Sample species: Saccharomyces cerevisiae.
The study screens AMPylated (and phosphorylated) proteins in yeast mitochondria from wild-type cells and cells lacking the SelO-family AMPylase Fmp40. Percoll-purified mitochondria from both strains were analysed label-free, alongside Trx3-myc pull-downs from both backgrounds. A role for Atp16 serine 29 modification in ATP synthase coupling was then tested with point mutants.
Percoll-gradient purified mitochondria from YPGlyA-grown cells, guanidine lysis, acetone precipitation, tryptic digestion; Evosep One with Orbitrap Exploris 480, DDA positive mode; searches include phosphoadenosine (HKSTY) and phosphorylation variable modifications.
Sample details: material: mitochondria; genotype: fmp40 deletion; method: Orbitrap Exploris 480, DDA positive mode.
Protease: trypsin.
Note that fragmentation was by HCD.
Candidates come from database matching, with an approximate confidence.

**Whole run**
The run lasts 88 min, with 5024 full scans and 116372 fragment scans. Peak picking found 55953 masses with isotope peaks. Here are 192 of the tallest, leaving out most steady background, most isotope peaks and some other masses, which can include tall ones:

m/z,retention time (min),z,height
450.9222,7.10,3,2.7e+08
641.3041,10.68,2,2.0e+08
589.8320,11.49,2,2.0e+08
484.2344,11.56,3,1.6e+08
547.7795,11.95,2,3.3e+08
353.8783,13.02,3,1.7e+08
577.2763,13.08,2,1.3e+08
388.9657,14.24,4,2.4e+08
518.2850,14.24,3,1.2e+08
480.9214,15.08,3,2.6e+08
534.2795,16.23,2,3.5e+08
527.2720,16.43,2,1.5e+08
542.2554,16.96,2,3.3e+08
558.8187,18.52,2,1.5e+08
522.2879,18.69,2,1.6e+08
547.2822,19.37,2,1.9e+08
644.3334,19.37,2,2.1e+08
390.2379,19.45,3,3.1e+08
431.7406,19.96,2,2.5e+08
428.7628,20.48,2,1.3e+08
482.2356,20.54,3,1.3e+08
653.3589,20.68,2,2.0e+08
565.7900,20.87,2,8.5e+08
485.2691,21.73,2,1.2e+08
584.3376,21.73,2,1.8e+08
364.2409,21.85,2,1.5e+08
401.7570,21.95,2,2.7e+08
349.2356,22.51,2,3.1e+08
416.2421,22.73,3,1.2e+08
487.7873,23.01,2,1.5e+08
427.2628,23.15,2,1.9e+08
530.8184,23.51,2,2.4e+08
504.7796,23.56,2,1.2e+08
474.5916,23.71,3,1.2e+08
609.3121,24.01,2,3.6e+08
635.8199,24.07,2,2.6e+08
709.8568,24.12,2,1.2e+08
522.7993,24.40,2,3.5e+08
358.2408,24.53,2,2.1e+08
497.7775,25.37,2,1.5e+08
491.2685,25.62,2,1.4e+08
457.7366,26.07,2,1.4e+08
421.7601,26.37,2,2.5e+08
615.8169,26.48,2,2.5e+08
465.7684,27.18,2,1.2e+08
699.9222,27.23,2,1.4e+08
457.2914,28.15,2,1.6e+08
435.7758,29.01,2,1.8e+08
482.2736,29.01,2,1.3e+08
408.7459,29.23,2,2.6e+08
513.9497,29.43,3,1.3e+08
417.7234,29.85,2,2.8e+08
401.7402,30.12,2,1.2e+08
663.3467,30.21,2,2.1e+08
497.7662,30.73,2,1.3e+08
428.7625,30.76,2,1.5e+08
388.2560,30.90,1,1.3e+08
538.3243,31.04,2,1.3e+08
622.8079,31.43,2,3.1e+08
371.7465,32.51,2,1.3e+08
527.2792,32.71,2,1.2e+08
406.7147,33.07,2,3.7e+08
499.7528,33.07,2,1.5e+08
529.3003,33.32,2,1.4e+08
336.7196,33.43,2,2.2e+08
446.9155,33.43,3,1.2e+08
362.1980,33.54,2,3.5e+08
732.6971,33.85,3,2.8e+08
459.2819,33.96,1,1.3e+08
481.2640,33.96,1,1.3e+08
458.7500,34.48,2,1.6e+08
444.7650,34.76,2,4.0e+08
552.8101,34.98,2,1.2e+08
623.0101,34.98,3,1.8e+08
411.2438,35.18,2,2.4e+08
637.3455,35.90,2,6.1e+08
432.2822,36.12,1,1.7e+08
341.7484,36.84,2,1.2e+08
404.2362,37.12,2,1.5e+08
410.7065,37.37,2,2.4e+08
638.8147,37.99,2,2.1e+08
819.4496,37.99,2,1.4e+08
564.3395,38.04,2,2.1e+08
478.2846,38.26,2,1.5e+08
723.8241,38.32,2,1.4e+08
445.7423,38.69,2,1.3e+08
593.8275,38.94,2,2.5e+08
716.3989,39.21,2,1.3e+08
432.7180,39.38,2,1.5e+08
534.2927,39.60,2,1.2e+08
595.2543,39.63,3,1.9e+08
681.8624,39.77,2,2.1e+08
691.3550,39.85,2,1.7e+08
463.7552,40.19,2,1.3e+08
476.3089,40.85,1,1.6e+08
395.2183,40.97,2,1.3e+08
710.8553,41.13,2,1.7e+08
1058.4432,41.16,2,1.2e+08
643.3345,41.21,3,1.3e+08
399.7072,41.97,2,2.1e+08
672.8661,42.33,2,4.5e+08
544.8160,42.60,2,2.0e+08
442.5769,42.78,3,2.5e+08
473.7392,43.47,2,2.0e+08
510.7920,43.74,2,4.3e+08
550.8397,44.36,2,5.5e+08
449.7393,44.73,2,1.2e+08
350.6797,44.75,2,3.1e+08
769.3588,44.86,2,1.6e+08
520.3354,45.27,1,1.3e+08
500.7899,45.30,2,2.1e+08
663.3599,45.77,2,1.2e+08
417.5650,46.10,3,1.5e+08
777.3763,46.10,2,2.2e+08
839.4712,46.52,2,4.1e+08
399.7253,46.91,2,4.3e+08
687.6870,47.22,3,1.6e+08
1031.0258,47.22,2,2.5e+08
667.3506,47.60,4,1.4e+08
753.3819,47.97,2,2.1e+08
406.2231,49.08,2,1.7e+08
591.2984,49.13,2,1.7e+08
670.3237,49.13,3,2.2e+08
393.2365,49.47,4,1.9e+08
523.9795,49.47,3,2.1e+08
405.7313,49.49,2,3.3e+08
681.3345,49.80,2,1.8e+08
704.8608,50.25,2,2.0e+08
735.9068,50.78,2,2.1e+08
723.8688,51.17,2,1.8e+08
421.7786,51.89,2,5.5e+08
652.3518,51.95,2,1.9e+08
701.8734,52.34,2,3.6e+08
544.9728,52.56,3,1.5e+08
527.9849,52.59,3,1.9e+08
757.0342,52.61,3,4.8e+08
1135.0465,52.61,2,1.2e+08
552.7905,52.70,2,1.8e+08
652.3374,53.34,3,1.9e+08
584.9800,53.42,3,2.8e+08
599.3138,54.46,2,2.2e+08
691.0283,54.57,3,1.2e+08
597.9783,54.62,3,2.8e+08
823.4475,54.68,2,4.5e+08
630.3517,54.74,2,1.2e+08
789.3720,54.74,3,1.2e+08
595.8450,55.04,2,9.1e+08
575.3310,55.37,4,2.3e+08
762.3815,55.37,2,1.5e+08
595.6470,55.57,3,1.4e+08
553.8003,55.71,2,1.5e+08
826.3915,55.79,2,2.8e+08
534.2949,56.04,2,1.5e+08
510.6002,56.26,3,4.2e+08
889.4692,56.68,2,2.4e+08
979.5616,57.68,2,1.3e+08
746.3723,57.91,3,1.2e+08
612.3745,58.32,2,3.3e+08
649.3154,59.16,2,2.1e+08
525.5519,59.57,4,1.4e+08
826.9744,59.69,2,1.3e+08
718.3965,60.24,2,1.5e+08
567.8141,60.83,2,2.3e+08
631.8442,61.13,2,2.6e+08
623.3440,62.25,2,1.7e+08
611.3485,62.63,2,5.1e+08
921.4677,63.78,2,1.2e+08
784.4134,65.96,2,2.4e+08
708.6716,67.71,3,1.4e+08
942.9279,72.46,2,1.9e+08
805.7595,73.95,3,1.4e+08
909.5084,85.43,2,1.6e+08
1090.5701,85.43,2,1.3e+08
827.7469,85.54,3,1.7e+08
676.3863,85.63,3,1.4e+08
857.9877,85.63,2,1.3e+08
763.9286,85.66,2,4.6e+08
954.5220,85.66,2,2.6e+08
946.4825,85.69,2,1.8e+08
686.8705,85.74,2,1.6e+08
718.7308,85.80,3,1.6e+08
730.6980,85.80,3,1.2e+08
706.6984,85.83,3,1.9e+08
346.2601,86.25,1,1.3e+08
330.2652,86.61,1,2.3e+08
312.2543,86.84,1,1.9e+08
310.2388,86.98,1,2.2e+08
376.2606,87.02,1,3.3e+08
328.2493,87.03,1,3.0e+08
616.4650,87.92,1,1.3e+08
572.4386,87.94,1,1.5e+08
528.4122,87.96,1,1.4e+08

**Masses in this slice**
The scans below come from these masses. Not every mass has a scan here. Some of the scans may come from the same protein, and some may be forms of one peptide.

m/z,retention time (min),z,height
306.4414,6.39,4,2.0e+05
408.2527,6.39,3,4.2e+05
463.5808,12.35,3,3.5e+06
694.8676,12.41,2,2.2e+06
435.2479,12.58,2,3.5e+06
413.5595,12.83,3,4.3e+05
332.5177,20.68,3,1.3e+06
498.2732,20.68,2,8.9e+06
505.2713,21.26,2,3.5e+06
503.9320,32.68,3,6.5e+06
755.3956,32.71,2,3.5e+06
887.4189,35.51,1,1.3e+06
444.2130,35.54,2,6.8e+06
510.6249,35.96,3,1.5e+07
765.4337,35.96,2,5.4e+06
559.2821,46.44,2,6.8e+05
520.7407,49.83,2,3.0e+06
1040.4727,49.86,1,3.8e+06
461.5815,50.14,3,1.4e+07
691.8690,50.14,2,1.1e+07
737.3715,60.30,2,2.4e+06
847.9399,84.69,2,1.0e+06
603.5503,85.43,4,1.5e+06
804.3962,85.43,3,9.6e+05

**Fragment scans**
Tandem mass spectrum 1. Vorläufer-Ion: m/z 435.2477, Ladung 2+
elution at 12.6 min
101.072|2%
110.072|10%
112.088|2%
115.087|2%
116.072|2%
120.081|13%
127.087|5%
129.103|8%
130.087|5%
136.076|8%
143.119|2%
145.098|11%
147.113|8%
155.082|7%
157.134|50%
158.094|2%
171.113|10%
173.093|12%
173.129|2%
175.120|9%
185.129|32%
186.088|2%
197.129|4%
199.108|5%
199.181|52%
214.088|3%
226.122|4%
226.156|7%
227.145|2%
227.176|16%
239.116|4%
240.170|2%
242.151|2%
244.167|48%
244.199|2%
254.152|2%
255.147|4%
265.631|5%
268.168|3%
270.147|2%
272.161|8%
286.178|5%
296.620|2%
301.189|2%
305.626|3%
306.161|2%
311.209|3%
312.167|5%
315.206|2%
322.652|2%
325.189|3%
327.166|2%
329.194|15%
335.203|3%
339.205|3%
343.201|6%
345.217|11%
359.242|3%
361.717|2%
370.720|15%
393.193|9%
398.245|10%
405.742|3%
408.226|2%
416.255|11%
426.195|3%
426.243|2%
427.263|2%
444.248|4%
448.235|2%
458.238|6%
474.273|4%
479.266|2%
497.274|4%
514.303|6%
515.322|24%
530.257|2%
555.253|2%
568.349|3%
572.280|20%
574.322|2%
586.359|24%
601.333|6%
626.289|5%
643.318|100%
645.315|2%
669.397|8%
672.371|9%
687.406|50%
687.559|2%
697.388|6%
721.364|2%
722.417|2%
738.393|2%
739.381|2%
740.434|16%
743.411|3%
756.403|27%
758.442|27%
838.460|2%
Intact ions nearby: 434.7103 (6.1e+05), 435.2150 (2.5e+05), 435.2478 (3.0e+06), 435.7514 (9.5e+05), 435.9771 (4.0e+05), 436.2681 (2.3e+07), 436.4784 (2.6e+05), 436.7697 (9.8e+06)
Sequence: LLANEGPR
Assignment confidence: very high, 99%
Lower-ranked matches: nothing close
Peaks accounted for: {"y1": 175.120, "y3": 329.194, "y4": 458.238, "y5": 572.280, "y6": 643.318, "y7": 756.403, "b2": 227.176, "y1-NH3": 158.094, "y2-NH3": 255.147, "y3-NH3": 312.167, "y5-NH3": 555.253, "y6-NH3": 626.289, "y7-H2O": 738.393, "y7-NH3": 739.381, "a2": 199.181, "p-H2O++": 426.243, "imm(R-NH3)": 112.088}

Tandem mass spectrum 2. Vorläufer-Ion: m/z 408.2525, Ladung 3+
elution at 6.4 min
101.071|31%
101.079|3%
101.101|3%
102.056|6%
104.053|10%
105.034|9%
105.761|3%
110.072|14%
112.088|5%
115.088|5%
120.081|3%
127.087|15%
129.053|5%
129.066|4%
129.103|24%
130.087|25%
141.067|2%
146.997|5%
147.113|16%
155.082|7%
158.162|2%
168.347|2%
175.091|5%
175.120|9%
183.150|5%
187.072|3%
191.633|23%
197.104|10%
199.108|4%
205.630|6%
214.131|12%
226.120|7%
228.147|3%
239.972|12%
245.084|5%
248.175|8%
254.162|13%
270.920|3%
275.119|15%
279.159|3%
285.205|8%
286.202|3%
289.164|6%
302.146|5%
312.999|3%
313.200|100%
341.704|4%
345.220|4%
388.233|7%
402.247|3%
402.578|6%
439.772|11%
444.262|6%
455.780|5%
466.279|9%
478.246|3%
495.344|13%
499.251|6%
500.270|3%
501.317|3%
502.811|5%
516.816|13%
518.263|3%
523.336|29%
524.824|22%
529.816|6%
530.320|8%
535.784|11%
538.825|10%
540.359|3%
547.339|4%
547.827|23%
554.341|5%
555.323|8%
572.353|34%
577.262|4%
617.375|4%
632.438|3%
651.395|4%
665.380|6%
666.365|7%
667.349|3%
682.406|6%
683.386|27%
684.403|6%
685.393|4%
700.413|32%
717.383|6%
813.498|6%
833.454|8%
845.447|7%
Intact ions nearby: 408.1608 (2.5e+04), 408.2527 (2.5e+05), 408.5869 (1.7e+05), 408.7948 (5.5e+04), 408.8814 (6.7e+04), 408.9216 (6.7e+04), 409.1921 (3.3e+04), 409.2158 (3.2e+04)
Sequence: GRVPLQARPTK
Assignment confidence: very high, 99%
Lower-ranked matches: nothing close
Peaks accounted for: {"y1": 147.113, "y4": 501.317, "y5": 572.353, "y6": 700.413, "y7": 813.498, "y8++": 455.780, "b2": 214.131, "b3": 313.200, "b4++": 205.630, "b5": 523.336, "b6": 651.395, "b8++": 439.772, "b10++": 538.825, "y1-H2O": 129.103, "y1-NH3": 130.087, "y5-H2O": 554.341, "y5-NH3": 555.323, "y6-H2O": 682.406, "y6-NH3": 683.386, "y6-H2O++": 341.704, "b2-NH3": 197.104, "b10-H2O++": 529.816, "a3": 285.205, "a5": 495.344, "p-H2O+++": 402.247, "p-NH3+++": 402.578, "PT internal": 199.108, "AR internal": 228.147, "RP internal": 254.162, "imm(Q)": 101.071, "imm(R-NH3)": 112.088, "b10-H2O++ 13C": 530.320}

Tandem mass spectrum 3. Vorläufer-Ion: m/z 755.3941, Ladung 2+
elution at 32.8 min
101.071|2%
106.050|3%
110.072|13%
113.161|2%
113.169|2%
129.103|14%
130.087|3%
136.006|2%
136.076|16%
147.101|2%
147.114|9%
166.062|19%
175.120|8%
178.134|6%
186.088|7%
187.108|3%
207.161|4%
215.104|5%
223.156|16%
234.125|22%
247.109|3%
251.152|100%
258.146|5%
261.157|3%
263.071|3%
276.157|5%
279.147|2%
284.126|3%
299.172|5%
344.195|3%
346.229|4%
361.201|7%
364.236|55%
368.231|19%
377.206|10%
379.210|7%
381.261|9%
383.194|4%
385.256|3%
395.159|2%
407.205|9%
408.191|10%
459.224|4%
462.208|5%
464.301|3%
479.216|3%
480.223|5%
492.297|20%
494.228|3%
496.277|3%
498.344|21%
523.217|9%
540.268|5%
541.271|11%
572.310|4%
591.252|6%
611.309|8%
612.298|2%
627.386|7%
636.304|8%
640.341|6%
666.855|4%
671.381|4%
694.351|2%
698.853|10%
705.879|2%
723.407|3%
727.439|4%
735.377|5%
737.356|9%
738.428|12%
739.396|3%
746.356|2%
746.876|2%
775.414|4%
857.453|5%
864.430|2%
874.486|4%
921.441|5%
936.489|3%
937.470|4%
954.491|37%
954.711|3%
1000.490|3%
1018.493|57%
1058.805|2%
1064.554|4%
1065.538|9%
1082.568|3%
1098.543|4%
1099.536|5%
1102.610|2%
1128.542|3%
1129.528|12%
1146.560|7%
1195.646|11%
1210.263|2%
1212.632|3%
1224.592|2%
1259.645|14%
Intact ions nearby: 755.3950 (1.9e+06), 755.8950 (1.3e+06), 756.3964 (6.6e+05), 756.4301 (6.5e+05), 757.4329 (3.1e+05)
Sequence: LHLQPGEVLDM[+15.9949]NK
Assignment confidence: very high, 99%
Lower-ranked matches: nothing close
Peaks accounted for: {"y1": 147.114, "y2": 261.157, "y3": 408.191, "y4": 523.217, "y5": 636.304, "y6": 735.377, "y7": 864.430, "y8": 921.441, "y9": 1018.493, "y10": 1146.560, "y11": 1259.645, "y12++": 698.853, "b2": 251.152, "b3": 364.236, "b4": 492.297, "b7": 775.414, "b8": 874.486, "b10": 1102.610, "y1-H2O": 129.103, "y1-NH3": 130.087, "y3-CH4SO": 344.195, "y4-CH4SO": 459.224, "y5-CH4SO": 572.310, "y6-CH4SO": 671.381, "y9-CH4SO": 954.491, "y9-H2O": 1000.490, "y10-H2O": 1128.542, "y10-NH3": 1129.528, "y11-CH4SO": 1195.646, "y12-CH4SO++": 666.855, "b3-H2O": 346.229, "b7-H2O++": 379.210, "b8-NH3": 857.453, "a2": 223.156, "a4": 464.301, "p-NH3++": 746.876, "DM[+15.9949] internal": 263.071, "PGE internal": 284.126, "PGEV internal": 383.194, "PGEVL internal": 496.277, "PGEVLD internal": 611.309, "imm(Q)": 101.071, "imm(H)": 110.072}

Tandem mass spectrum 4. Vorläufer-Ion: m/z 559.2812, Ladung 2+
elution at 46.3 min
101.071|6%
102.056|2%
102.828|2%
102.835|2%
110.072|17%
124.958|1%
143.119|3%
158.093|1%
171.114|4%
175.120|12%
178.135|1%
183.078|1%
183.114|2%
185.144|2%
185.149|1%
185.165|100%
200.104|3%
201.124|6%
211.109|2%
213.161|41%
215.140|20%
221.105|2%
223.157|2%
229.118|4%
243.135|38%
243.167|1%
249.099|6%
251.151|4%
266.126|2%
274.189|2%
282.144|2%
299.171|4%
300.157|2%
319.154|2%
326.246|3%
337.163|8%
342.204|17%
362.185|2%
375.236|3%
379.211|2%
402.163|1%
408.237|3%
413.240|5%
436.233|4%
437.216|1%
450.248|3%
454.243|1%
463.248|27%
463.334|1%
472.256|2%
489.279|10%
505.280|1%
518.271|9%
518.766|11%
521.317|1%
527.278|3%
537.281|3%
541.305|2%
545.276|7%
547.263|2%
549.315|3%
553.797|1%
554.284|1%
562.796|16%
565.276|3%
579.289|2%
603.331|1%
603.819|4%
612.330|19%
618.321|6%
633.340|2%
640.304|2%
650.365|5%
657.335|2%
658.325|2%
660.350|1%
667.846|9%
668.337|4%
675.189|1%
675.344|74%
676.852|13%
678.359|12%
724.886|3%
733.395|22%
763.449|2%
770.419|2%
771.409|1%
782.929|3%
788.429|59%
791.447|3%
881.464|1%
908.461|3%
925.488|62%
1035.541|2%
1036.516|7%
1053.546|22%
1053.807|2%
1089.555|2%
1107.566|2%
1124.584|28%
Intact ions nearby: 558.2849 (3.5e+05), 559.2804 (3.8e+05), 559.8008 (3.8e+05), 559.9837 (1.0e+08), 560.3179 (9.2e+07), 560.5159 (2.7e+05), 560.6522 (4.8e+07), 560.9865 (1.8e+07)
Sequence: not identified

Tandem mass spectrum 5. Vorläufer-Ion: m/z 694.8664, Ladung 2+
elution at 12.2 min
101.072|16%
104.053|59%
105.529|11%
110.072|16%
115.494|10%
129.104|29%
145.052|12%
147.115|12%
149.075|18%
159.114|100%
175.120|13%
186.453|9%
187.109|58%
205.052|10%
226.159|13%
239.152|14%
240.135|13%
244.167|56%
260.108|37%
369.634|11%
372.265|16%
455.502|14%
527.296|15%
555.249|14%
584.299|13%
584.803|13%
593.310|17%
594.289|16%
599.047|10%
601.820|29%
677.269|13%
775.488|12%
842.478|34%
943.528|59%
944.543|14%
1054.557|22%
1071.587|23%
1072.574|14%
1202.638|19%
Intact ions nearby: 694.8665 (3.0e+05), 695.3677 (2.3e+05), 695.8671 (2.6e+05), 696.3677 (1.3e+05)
Sequence: SVMQTDNLQKPK
Assignment confidence: very high, 99%
Lower-ranked matches: nothing close
Peaks accounted for: {"y1": 147.115, "y2": 244.167, "y3": 372.265, "y7": 842.478, "y8": 943.528, "y9": 1071.587, "y10": 1202.638, "y10++": 601.820, "b2": 187.109, "y1-H2O": 129.104, "y2-H2O": 226.159, "y9-NH3": 1054.557, "y9-H2O++": 527.296, "y10-NH3++": 593.310, "a2": 159.114, "MQ internal": 260.108, "imm(Q)": 101.072, "imm(M)": 104.053}

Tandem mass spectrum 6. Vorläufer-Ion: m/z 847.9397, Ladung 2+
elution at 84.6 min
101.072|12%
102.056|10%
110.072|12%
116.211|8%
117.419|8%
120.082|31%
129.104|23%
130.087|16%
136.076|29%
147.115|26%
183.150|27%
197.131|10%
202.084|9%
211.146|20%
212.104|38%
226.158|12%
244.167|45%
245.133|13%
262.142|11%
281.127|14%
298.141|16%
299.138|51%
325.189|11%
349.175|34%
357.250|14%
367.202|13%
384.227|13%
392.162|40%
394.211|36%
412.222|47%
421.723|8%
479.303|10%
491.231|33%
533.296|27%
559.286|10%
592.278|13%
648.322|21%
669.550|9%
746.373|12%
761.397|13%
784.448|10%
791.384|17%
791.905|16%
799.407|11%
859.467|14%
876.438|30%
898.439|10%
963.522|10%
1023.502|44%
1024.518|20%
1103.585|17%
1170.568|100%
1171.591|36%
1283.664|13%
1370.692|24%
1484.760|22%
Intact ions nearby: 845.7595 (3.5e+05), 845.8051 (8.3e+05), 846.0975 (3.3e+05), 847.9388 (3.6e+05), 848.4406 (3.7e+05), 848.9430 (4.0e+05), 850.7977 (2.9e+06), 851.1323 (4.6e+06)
Sequence: IPNSIFFDIDAISDK
Assignment confidence: very high, 99%
Lower-ranked matches: nothing close
Peaks accounted for: {"y1": 147.115, "y2": 262.142, "y3": 349.175, "y5": 533.296, "y6": 648.322, "y7": 761.397, "y8": 876.438, "y9": 1023.502, "y10": 1170.568, "y11": 1283.664, "y12": 1370.692, "b2": 211.146, "b3": 325.189, "b4": 412.222, "y1-H2O": 129.104, "y1-NH3": 130.087, "b4-H2O": 394.211, "a2": 183.150, "a4": 384.227, "NS internal": 202.084, "PN internal": 212.104, "PNS-H2O internal": 281.127, "PNS internal": 299.138, "imm(F)": 120.082}

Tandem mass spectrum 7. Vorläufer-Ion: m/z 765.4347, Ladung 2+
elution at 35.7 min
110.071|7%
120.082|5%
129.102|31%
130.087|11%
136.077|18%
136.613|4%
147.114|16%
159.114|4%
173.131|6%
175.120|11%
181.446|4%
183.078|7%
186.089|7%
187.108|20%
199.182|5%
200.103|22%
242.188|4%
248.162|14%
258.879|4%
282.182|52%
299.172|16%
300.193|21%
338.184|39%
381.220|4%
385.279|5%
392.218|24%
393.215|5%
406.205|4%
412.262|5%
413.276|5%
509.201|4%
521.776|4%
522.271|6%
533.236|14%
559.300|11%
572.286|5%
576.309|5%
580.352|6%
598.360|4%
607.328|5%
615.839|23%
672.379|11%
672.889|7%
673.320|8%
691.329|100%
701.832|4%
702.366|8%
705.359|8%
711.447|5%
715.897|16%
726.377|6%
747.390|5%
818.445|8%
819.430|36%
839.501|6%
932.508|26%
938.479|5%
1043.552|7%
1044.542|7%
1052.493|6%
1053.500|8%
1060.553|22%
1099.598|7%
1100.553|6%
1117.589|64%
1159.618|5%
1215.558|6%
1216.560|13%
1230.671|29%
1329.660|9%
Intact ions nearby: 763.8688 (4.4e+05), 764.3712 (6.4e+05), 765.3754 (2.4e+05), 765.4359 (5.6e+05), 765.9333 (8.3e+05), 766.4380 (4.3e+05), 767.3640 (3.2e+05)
Sequence: VSILGQLKPSDGSTK
Assignment confidence: very high, 99%
Lower-ranked matches: nothing close
Peaks accounted for: {"y1": 147.114, "y2": 248.162, "y4": 392.218, "y7": 691.329, "y8": 819.430, "y9": 932.508, "y10": 1060.553, "y11": 1117.589, "y11++": 559.300, "y12": 1230.671, "y12++": 615.839, "y13++": 672.379, "y14++": 715.897, "b2": 187.108, "b3": 300.193, "b4": 413.276, "b6": 598.360, "b7": 711.447, "y1-H2O": 129.102, "y1-NH3": 130.087, "y7-H2O": 673.320, "y10-NH3": 1043.552, "y10-H2O++": 521.776, "y10-NH3++": 522.271, "y11-NH3": 1100.553, "y12-NH3++": 607.328, "b3-H2O": 282.182, "b6-H2O": 580.352, "a2": 159.114, "GQ internal": 186.089, "LK internal": 242.188, "LGQ internal": 299.172}

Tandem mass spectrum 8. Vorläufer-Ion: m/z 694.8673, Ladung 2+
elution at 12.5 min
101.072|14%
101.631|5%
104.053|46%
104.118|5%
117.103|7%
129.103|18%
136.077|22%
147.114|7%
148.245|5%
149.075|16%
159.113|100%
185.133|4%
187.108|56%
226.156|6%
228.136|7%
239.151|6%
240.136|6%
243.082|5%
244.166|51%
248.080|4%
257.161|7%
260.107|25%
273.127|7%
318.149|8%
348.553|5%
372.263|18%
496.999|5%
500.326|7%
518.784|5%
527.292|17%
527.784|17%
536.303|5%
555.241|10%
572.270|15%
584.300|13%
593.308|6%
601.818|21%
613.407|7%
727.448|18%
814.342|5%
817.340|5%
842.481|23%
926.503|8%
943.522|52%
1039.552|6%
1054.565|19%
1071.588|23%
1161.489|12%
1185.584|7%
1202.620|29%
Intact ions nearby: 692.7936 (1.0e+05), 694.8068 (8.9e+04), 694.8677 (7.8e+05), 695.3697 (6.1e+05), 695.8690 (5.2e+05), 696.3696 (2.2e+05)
Same precursor as scan 5 and at about the same time. The peaks in common include scan 5's y1, y2, y3, y7, y8, y9, y10 and y10++.
Sequence: SVMQTDNLQKPK
Assignment confidence: very high, 99%
Lower-ranked matches: nothing close
Peaks accounted for: {"y1": 147.114, "y2": 244.166, "y3": 372.263, "y4": 500.326, "y5": 613.407, "y6": 727.448, "y7": 842.481, "y8": 943.522, "y9": 1071.588, "y9++": 536.303, "y10": 1202.620, "y10++": 601.818, "b2": 187.108, "b3": 318.149, "y1-H2O": 129.103, "y2-H2O": 226.156, "y8-NH3": 926.503, "y9-NH3": 1054.565, "y9-H2O++": 527.292, "y9-NH3++": 527.784, "y10-NH3": 1185.584, "y10-NH3++": 593.308, "a2": 159.113, "NL internal": 228.136, "QK internal": 257.161, "MQ internal": 260.107, "imm(Q)": 101.072, "imm(M)": 104.053}

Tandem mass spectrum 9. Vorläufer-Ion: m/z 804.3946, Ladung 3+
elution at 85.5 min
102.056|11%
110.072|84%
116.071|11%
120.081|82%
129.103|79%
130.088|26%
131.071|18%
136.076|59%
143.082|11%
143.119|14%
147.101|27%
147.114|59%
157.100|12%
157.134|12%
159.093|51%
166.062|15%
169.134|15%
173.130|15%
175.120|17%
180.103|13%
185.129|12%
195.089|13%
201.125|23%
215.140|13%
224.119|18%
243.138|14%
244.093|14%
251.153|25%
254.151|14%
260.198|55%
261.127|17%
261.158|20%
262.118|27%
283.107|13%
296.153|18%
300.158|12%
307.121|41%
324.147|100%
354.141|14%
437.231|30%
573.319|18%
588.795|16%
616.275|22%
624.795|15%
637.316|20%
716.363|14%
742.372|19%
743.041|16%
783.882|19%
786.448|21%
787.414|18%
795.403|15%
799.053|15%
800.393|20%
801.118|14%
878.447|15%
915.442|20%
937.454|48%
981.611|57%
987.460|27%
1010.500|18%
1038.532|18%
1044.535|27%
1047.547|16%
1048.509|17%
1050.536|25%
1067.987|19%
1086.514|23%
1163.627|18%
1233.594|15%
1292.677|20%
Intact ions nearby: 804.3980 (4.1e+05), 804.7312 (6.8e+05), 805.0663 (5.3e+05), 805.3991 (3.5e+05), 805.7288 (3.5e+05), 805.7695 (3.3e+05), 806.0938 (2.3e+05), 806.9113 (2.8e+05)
Sequence: WHLEDTLSHELIHYFDDLK
Assignment confidence: very high, 99%
Lower-ranked matches: nothing close
Peaks accounted for: {"y1": 147.114, "y2": 260.198, "y5": 637.316, "y6": 800.393, "y7": 937.454, "y8": 1050.536, "y9": 1163.627, "y10": 1292.677, "y17++": 1044.535, "y18+++": 742.372, "b2": 324.147, "b3": 437.231, "b10++": 624.795, "y1-H2O": 129.103, "y1-NH3": 130.088, "y9-H2O++": 573.319, "a2": 296.153, "LS-CO internal": 173.130, "LS internal": 201.125, "TL internal": 215.140, "LE internal": 243.138, "HL internal": 251.153, "imm(E)": 102.056, "imm(H)": 110.072, "imm(F)": 120.081, "imm(Y)": 136.076, "imm(W)": 159.093}

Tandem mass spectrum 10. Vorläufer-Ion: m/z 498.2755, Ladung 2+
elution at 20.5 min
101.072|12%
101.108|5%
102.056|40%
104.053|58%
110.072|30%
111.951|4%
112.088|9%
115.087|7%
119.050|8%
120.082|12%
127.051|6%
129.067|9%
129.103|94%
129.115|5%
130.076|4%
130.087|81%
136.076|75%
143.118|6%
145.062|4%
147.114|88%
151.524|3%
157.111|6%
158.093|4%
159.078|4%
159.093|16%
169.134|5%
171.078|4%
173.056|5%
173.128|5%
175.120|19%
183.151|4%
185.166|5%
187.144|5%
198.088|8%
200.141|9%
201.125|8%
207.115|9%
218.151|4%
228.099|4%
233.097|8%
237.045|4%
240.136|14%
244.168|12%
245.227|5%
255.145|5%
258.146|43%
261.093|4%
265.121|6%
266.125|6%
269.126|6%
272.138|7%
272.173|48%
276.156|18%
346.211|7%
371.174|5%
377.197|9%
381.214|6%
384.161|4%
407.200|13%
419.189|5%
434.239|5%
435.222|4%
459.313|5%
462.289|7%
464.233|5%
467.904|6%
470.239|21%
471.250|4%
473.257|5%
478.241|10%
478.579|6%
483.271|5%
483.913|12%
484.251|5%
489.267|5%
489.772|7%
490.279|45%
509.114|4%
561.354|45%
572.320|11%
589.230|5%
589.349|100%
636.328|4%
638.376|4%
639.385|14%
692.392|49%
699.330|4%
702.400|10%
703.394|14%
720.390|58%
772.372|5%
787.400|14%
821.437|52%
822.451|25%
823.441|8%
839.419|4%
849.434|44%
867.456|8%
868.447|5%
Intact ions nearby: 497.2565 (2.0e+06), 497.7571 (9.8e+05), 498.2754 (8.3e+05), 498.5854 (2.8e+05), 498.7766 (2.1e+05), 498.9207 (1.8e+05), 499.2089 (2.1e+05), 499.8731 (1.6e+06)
Sequence: RGYLVMEK
Assignment confidence: very high, 99%
Lower-ranked matches: nothing close
Peaks accounted for: {"y1": 147.114, "y2": 276.156, "y3": 407.200, "b3": 377.197, "b4": 490.279, "b5": 589.349, "b6": 720.390, "b7": 849.434, "y1-H2O": 129.103, "y1-NH3": 130.087, "y2-H2O": 258.146, "b4-NH3": 473.257, "b5-NH3": 572.320, "a1": 129.115, "a5": 561.354, "a6": 692.392, "a7": 821.437, "p-H2O++": 489.267, "ME-CO internal": 233.097, "ME internal": 261.093, "imm(K)": 101.108, "imm(E)": 102.056, "imm(M)": 104.053, "imm(R-NH3)": 112.088, "imm(Y)": 136.076}

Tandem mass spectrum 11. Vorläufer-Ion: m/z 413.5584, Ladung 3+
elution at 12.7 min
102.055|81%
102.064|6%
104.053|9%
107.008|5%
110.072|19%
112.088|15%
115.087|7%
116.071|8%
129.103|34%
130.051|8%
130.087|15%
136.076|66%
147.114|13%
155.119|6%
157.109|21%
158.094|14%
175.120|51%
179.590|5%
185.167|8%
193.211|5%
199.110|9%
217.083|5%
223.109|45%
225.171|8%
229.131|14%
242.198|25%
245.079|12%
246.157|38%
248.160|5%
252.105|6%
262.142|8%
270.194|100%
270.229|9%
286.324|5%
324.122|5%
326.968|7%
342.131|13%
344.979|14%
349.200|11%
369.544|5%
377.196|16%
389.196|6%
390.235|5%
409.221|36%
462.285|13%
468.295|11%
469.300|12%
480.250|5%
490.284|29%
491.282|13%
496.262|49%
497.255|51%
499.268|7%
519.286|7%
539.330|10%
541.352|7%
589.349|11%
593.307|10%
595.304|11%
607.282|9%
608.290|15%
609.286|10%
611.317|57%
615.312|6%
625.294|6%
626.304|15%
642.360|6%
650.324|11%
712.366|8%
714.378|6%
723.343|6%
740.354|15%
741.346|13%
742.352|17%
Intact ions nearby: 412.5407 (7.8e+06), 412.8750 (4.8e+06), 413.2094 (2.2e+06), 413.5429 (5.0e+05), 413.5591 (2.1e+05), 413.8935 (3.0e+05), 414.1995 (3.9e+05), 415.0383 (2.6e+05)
Relative to scan 10, the neutral mass is about 243.12 Da heavier. The peaks in common include that scan's b3, b4, b5 and y1. Moved by the same mass: scan 10's y3 to 650.324 (y5 here).
Sequence: RGYLVMEKDK
Assignment confidence: very high, 99%
Lower-ranked matches: nothing close
Peaks accounted for: {"y1": 147.114, "y2": 262.142, "y3": 390.235, "y4": 519.286, "y5": 650.324, "b3": 377.196, "b4": 490.284, "b5": 589.349, "y1-H2O": 129.103, "y1-NH3": 130.087, "a3": 349.200, "a4": 462.285, "imm(E)": 102.055, "imm(M)": 104.053, "imm(R-NH3)": 112.088, "imm(Y)": 136.076}

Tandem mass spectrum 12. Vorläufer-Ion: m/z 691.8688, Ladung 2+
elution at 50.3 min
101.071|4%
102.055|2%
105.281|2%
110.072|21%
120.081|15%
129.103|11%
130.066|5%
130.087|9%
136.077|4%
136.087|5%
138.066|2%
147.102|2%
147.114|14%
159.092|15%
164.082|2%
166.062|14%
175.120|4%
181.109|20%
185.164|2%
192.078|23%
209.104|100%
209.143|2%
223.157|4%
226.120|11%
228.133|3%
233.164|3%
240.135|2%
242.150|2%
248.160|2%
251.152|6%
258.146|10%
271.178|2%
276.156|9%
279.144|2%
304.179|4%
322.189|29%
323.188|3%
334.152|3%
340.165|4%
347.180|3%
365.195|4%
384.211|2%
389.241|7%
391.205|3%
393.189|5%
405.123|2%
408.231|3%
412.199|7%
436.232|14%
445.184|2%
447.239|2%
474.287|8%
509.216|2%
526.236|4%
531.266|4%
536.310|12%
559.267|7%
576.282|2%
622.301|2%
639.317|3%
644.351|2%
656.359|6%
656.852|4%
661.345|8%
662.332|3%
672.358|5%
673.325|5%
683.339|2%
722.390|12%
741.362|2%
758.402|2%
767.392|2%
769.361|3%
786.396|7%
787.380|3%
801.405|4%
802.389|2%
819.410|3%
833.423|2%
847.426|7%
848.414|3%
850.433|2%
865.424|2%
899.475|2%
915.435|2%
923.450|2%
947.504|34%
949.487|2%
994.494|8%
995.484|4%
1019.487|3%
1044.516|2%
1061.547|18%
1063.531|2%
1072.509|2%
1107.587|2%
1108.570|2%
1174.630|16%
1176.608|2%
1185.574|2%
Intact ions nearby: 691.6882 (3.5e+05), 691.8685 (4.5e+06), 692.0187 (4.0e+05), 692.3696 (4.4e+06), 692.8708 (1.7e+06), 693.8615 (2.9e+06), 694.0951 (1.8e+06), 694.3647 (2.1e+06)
Sequence: AHLNPQWFLEK
Assignment confidence: very high, 99%
Lower-ranked matches: nothing close
Peaks accounted for: {"y1": 147.114, "y2": 276.156, "y3": 389.241, "y4": 536.310, "y5": 722.390, "y7": 947.504, "y8": 1061.547, "y9": 1174.630, "b2": 209.104, "b3": 322.189, "b4": 436.232, "b6": 661.345, "b7": 847.426, "b8": 994.494, "b9": 1107.587, "y1-H2O": 129.103, "y1-NH3": 130.087, "y2-H2O": 258.146, "y6-NH3": 833.423, "y8-NH3": 1044.516, "b3-H2O": 304.179, "a2": 181.109, "HL-CO internal": 223.157, "PQ internal": 226.120, "LN internal": 228.133, "HL internal": 251.152, "NPQ internal": 340.165, "HLN internal": 365.195, "PQW internal": 412.199, "WFL internal": 447.239, "PQWF internal": 559.267, "WFLE internal": 576.282, "PQWFL internal": 672.358, "imm(Q)": 101.071, "imm(E)": 102.055, "imm(H)": 110.072, "imm(F)": 120.081, "imm(W)": 159.092}

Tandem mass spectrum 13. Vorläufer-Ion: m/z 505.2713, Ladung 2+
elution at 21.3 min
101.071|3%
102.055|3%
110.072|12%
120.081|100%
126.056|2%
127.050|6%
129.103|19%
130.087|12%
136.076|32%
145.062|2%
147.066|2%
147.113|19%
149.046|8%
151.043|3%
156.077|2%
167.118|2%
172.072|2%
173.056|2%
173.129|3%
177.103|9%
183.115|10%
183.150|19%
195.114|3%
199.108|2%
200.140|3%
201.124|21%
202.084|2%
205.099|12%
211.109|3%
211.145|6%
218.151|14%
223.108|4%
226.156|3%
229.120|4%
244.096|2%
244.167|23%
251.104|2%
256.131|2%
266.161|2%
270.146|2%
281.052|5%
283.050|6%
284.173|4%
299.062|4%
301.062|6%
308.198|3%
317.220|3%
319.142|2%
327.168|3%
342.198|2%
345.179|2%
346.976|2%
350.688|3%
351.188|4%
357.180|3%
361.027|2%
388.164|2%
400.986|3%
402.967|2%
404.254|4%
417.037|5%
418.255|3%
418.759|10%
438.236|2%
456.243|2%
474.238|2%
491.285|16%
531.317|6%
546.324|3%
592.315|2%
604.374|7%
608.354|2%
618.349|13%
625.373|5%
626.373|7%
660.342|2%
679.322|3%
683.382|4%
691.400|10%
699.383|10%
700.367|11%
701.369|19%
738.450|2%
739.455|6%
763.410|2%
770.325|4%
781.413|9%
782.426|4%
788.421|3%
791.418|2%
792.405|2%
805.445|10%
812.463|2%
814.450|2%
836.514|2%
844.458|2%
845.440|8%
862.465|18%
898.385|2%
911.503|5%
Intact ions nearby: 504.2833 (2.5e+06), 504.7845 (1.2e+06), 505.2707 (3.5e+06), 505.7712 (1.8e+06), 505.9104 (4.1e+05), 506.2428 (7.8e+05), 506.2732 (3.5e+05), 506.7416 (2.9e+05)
Sequence: FGNSISSVAK
Assignment confidence: very high, 99%
Lower-ranked matches: nothing close
Peaks accounted for: {"y1": 147.113, "y2": 218.151, "y3": 317.220, "y4": 404.254, "y5": 491.285, "y6": 604.374, "y7": 691.400, "y8": 805.445, "y9": 862.465, "b2": 205.099, "b3": 319.142, "y1-H2O": 129.103, "y1-NH3": 130.087, "y2-H2O": 200.140, "y2-NH3": 201.124, "y8-NH3": 788.421, "y9-H2O": 844.458, "y9-NH3": 845.440, "b4-H2O": 388.164, "a2": 177.103, "GN internal": 172.072, "NS internal": 202.084, "SSVA internal": 345.179, "imm(F)": 120.081}

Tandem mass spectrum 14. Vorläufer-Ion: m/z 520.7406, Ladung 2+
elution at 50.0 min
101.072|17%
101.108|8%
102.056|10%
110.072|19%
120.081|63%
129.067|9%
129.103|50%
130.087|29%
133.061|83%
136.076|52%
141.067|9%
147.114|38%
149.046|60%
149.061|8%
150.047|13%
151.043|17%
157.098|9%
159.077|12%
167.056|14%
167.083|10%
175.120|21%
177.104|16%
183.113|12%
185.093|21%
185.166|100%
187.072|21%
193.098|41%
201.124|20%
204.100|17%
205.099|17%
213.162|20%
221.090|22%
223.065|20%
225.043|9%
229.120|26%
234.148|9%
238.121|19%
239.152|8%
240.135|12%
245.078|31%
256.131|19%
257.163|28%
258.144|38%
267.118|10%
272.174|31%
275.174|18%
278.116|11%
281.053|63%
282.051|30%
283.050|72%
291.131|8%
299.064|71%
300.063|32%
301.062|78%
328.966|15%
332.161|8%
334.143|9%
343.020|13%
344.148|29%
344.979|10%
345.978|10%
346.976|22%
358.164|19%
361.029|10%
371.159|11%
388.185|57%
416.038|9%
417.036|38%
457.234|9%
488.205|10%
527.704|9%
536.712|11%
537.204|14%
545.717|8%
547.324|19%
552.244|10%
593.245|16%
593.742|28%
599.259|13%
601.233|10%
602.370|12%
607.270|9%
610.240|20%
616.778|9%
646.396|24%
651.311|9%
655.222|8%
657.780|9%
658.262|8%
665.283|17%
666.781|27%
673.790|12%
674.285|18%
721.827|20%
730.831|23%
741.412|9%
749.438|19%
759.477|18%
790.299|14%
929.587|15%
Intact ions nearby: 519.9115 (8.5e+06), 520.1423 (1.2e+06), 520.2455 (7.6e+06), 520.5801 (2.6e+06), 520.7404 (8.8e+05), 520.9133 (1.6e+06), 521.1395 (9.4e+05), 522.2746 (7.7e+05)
Sequence: GYGFEVPSAN
Assignment confidence: very high, 99%
Lower-ranked matches: nothing close
Peaks accounted for: {"y1": 133.061, "y2": 204.100, "y3": 291.131, "y4": 388.185, "b2": 221.090, "b3": 278.116, "y2-NH3": 187.072, "y4-NH3": 371.159, "a2": 193.098, "imm(E)": 102.056, "imm(F)": 120.081, "imm(Y)": 136.076}

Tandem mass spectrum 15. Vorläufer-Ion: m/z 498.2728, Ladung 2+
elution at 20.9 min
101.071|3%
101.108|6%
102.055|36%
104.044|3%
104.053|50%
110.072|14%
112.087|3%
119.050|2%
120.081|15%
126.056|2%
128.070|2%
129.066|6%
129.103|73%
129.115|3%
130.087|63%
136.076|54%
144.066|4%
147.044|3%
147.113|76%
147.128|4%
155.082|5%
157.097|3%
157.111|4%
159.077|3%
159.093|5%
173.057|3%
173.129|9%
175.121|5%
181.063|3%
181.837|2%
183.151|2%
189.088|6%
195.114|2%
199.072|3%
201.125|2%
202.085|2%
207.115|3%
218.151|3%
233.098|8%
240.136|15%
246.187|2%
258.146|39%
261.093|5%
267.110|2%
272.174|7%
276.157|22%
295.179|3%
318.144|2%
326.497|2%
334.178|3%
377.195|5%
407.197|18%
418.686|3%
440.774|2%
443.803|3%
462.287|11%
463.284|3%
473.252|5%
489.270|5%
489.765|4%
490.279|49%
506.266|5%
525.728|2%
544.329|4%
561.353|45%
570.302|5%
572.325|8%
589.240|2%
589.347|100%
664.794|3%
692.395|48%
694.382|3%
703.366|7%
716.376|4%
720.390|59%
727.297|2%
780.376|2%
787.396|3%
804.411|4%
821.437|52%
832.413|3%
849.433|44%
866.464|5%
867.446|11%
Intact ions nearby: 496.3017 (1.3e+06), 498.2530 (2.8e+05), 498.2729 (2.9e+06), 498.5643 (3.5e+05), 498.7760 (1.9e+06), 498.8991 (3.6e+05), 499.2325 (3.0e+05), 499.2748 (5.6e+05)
Same precursor as scan 10 and at about the same time. Shared peaks include scan 10's b3, b4, b5, b6, b7, y1, y2 and y3.
Sequence: RGYLVMEK
Assignment confidence: very high, 99%
Lower-ranked matches: nothing close
Peaks accounted for: {"y1": 147.113, "y2": 276.157, "y3": 407.197, "y4": 506.266, "b3": 377.195, "b4": 490.279, "b5": 589.347, "b5++": 295.179, "b6": 720.390, "b7": 849.433, "y1-H2O": 129.103, "y1-NH3": 130.087, "y2-H2O": 258.146, "b4-NH3": 473.252, "b5-NH3": 572.325, "b6-NH3": 703.366, "b7-NH3": 832.413, "a1": 129.115, "a4": 462.287, "a5": 561.353, "a6": 692.395, "a7": 821.437, "p-H2O++": 489.270, "ME-CO internal": 233.098, "ME internal": 261.093, "GYL internal": 334.178, "imm(K)": 101.108, "imm(E)": 102.055, "imm(M)": 104.053, "imm(R-NH3)": 112.087, "imm(Y)": 136.076}

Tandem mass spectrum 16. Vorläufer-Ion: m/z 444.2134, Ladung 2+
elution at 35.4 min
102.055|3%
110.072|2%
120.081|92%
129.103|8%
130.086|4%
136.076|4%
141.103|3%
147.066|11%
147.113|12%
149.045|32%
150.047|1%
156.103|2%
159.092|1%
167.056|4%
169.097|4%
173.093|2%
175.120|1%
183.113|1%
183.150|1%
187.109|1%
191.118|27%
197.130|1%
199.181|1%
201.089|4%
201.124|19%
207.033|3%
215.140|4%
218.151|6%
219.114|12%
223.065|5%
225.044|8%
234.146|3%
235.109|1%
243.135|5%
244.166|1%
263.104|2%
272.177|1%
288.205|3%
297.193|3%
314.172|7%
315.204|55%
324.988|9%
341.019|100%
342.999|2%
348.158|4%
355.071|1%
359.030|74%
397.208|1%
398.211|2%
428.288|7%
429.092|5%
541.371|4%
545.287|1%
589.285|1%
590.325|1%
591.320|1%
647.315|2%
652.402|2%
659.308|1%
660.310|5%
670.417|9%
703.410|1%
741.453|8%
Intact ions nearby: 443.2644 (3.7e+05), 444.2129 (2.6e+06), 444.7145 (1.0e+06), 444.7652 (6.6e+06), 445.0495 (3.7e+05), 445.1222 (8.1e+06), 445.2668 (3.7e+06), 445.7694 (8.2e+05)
Sequence: DIDFYSK
Assignment confidence: high, 95%
Lower-ranked matches: nothing close
Peaks accounted for: {"y1": 147.113, "y2": 234.146, "y3": 397.208, "y5": 659.308, "y1-H2O": 129.103, "y1-NH3": 130.086, "a2": 201.124, "imm(F)": 120.081, "imm(Y)": 136.076}
Probable second peptide in the scan: FAEIIPAK, 2+, precursor 444.76. Ions: y2 218.151, b2 219.114, y3 315.204, b3 348.158, y4 428.288, y5 541.371, y6 670.417, y7 741.453

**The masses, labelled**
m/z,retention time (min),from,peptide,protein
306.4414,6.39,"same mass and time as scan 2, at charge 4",GRVPLQARPTK,MRPL10
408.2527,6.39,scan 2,GRVPLQARPTK,MRPL10
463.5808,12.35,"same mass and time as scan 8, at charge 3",SVMQTDNLQKPK,YMC1
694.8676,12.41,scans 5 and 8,SVMQTDNLQKPK,YMC1
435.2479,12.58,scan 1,LLANEGPR,YMC1
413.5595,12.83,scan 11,RGYLVMEKDK,MRPL10
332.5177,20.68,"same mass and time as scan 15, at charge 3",RGYLVMEK,MRPL10
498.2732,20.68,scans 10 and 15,RGYLVMEK,MRPL10
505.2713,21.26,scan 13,FGNSISSVAK,YMC1
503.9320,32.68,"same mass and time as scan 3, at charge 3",LHLQPGEVLDM[+15.9949]NK,MRPL10
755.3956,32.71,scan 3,LHLQPGEVLDM[+15.9949]NK,MRPL10
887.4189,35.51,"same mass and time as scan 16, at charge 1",DIDFYSK,MRPL10
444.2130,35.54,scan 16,DIDFYSK,MRPL10
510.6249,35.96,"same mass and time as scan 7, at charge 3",VSILGQLKPSDGSTK,MRPL10
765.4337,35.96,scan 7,VSILGQLKPSDGSTK,MRPL10
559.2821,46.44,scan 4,not assigned,-
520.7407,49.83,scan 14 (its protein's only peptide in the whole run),GYGFEVPSAN,COX17 (rests on one peptide)
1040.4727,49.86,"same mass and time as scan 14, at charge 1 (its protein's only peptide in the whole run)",GYGFEVPSAN,COX17 (rests on one peptide)
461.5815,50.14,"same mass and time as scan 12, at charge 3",AHLNPQWFLEK,MRPL10
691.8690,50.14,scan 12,AHLNPQWFLEK,MRPL10
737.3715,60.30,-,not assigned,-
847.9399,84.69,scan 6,IPNSIFFDIDAISDK,TUM1
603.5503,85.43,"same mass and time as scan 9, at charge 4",WHLEDTLSHELIHYFDDLK,ATP23
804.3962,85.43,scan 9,WHLEDTLSHELIHYFDDLK,ATP23

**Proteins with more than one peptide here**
- Scans 1, 5, 8 and 13: 3 peptides of Mitochondrial glycine transporter YMC1 (YMC1, P32331). These scans cover residues 69-76 and 245-266 of its 307 residues.
- Scans 2, 3, 7, 10, 11, 12, 15 and 16: 7 peptides of Large ribosomal subunit protein uL15m (MRPL10, P36520). These scans cover residues 58-72, 147-159, 222-232, 234-244, 247-253 and 257-266 of its 322 residues.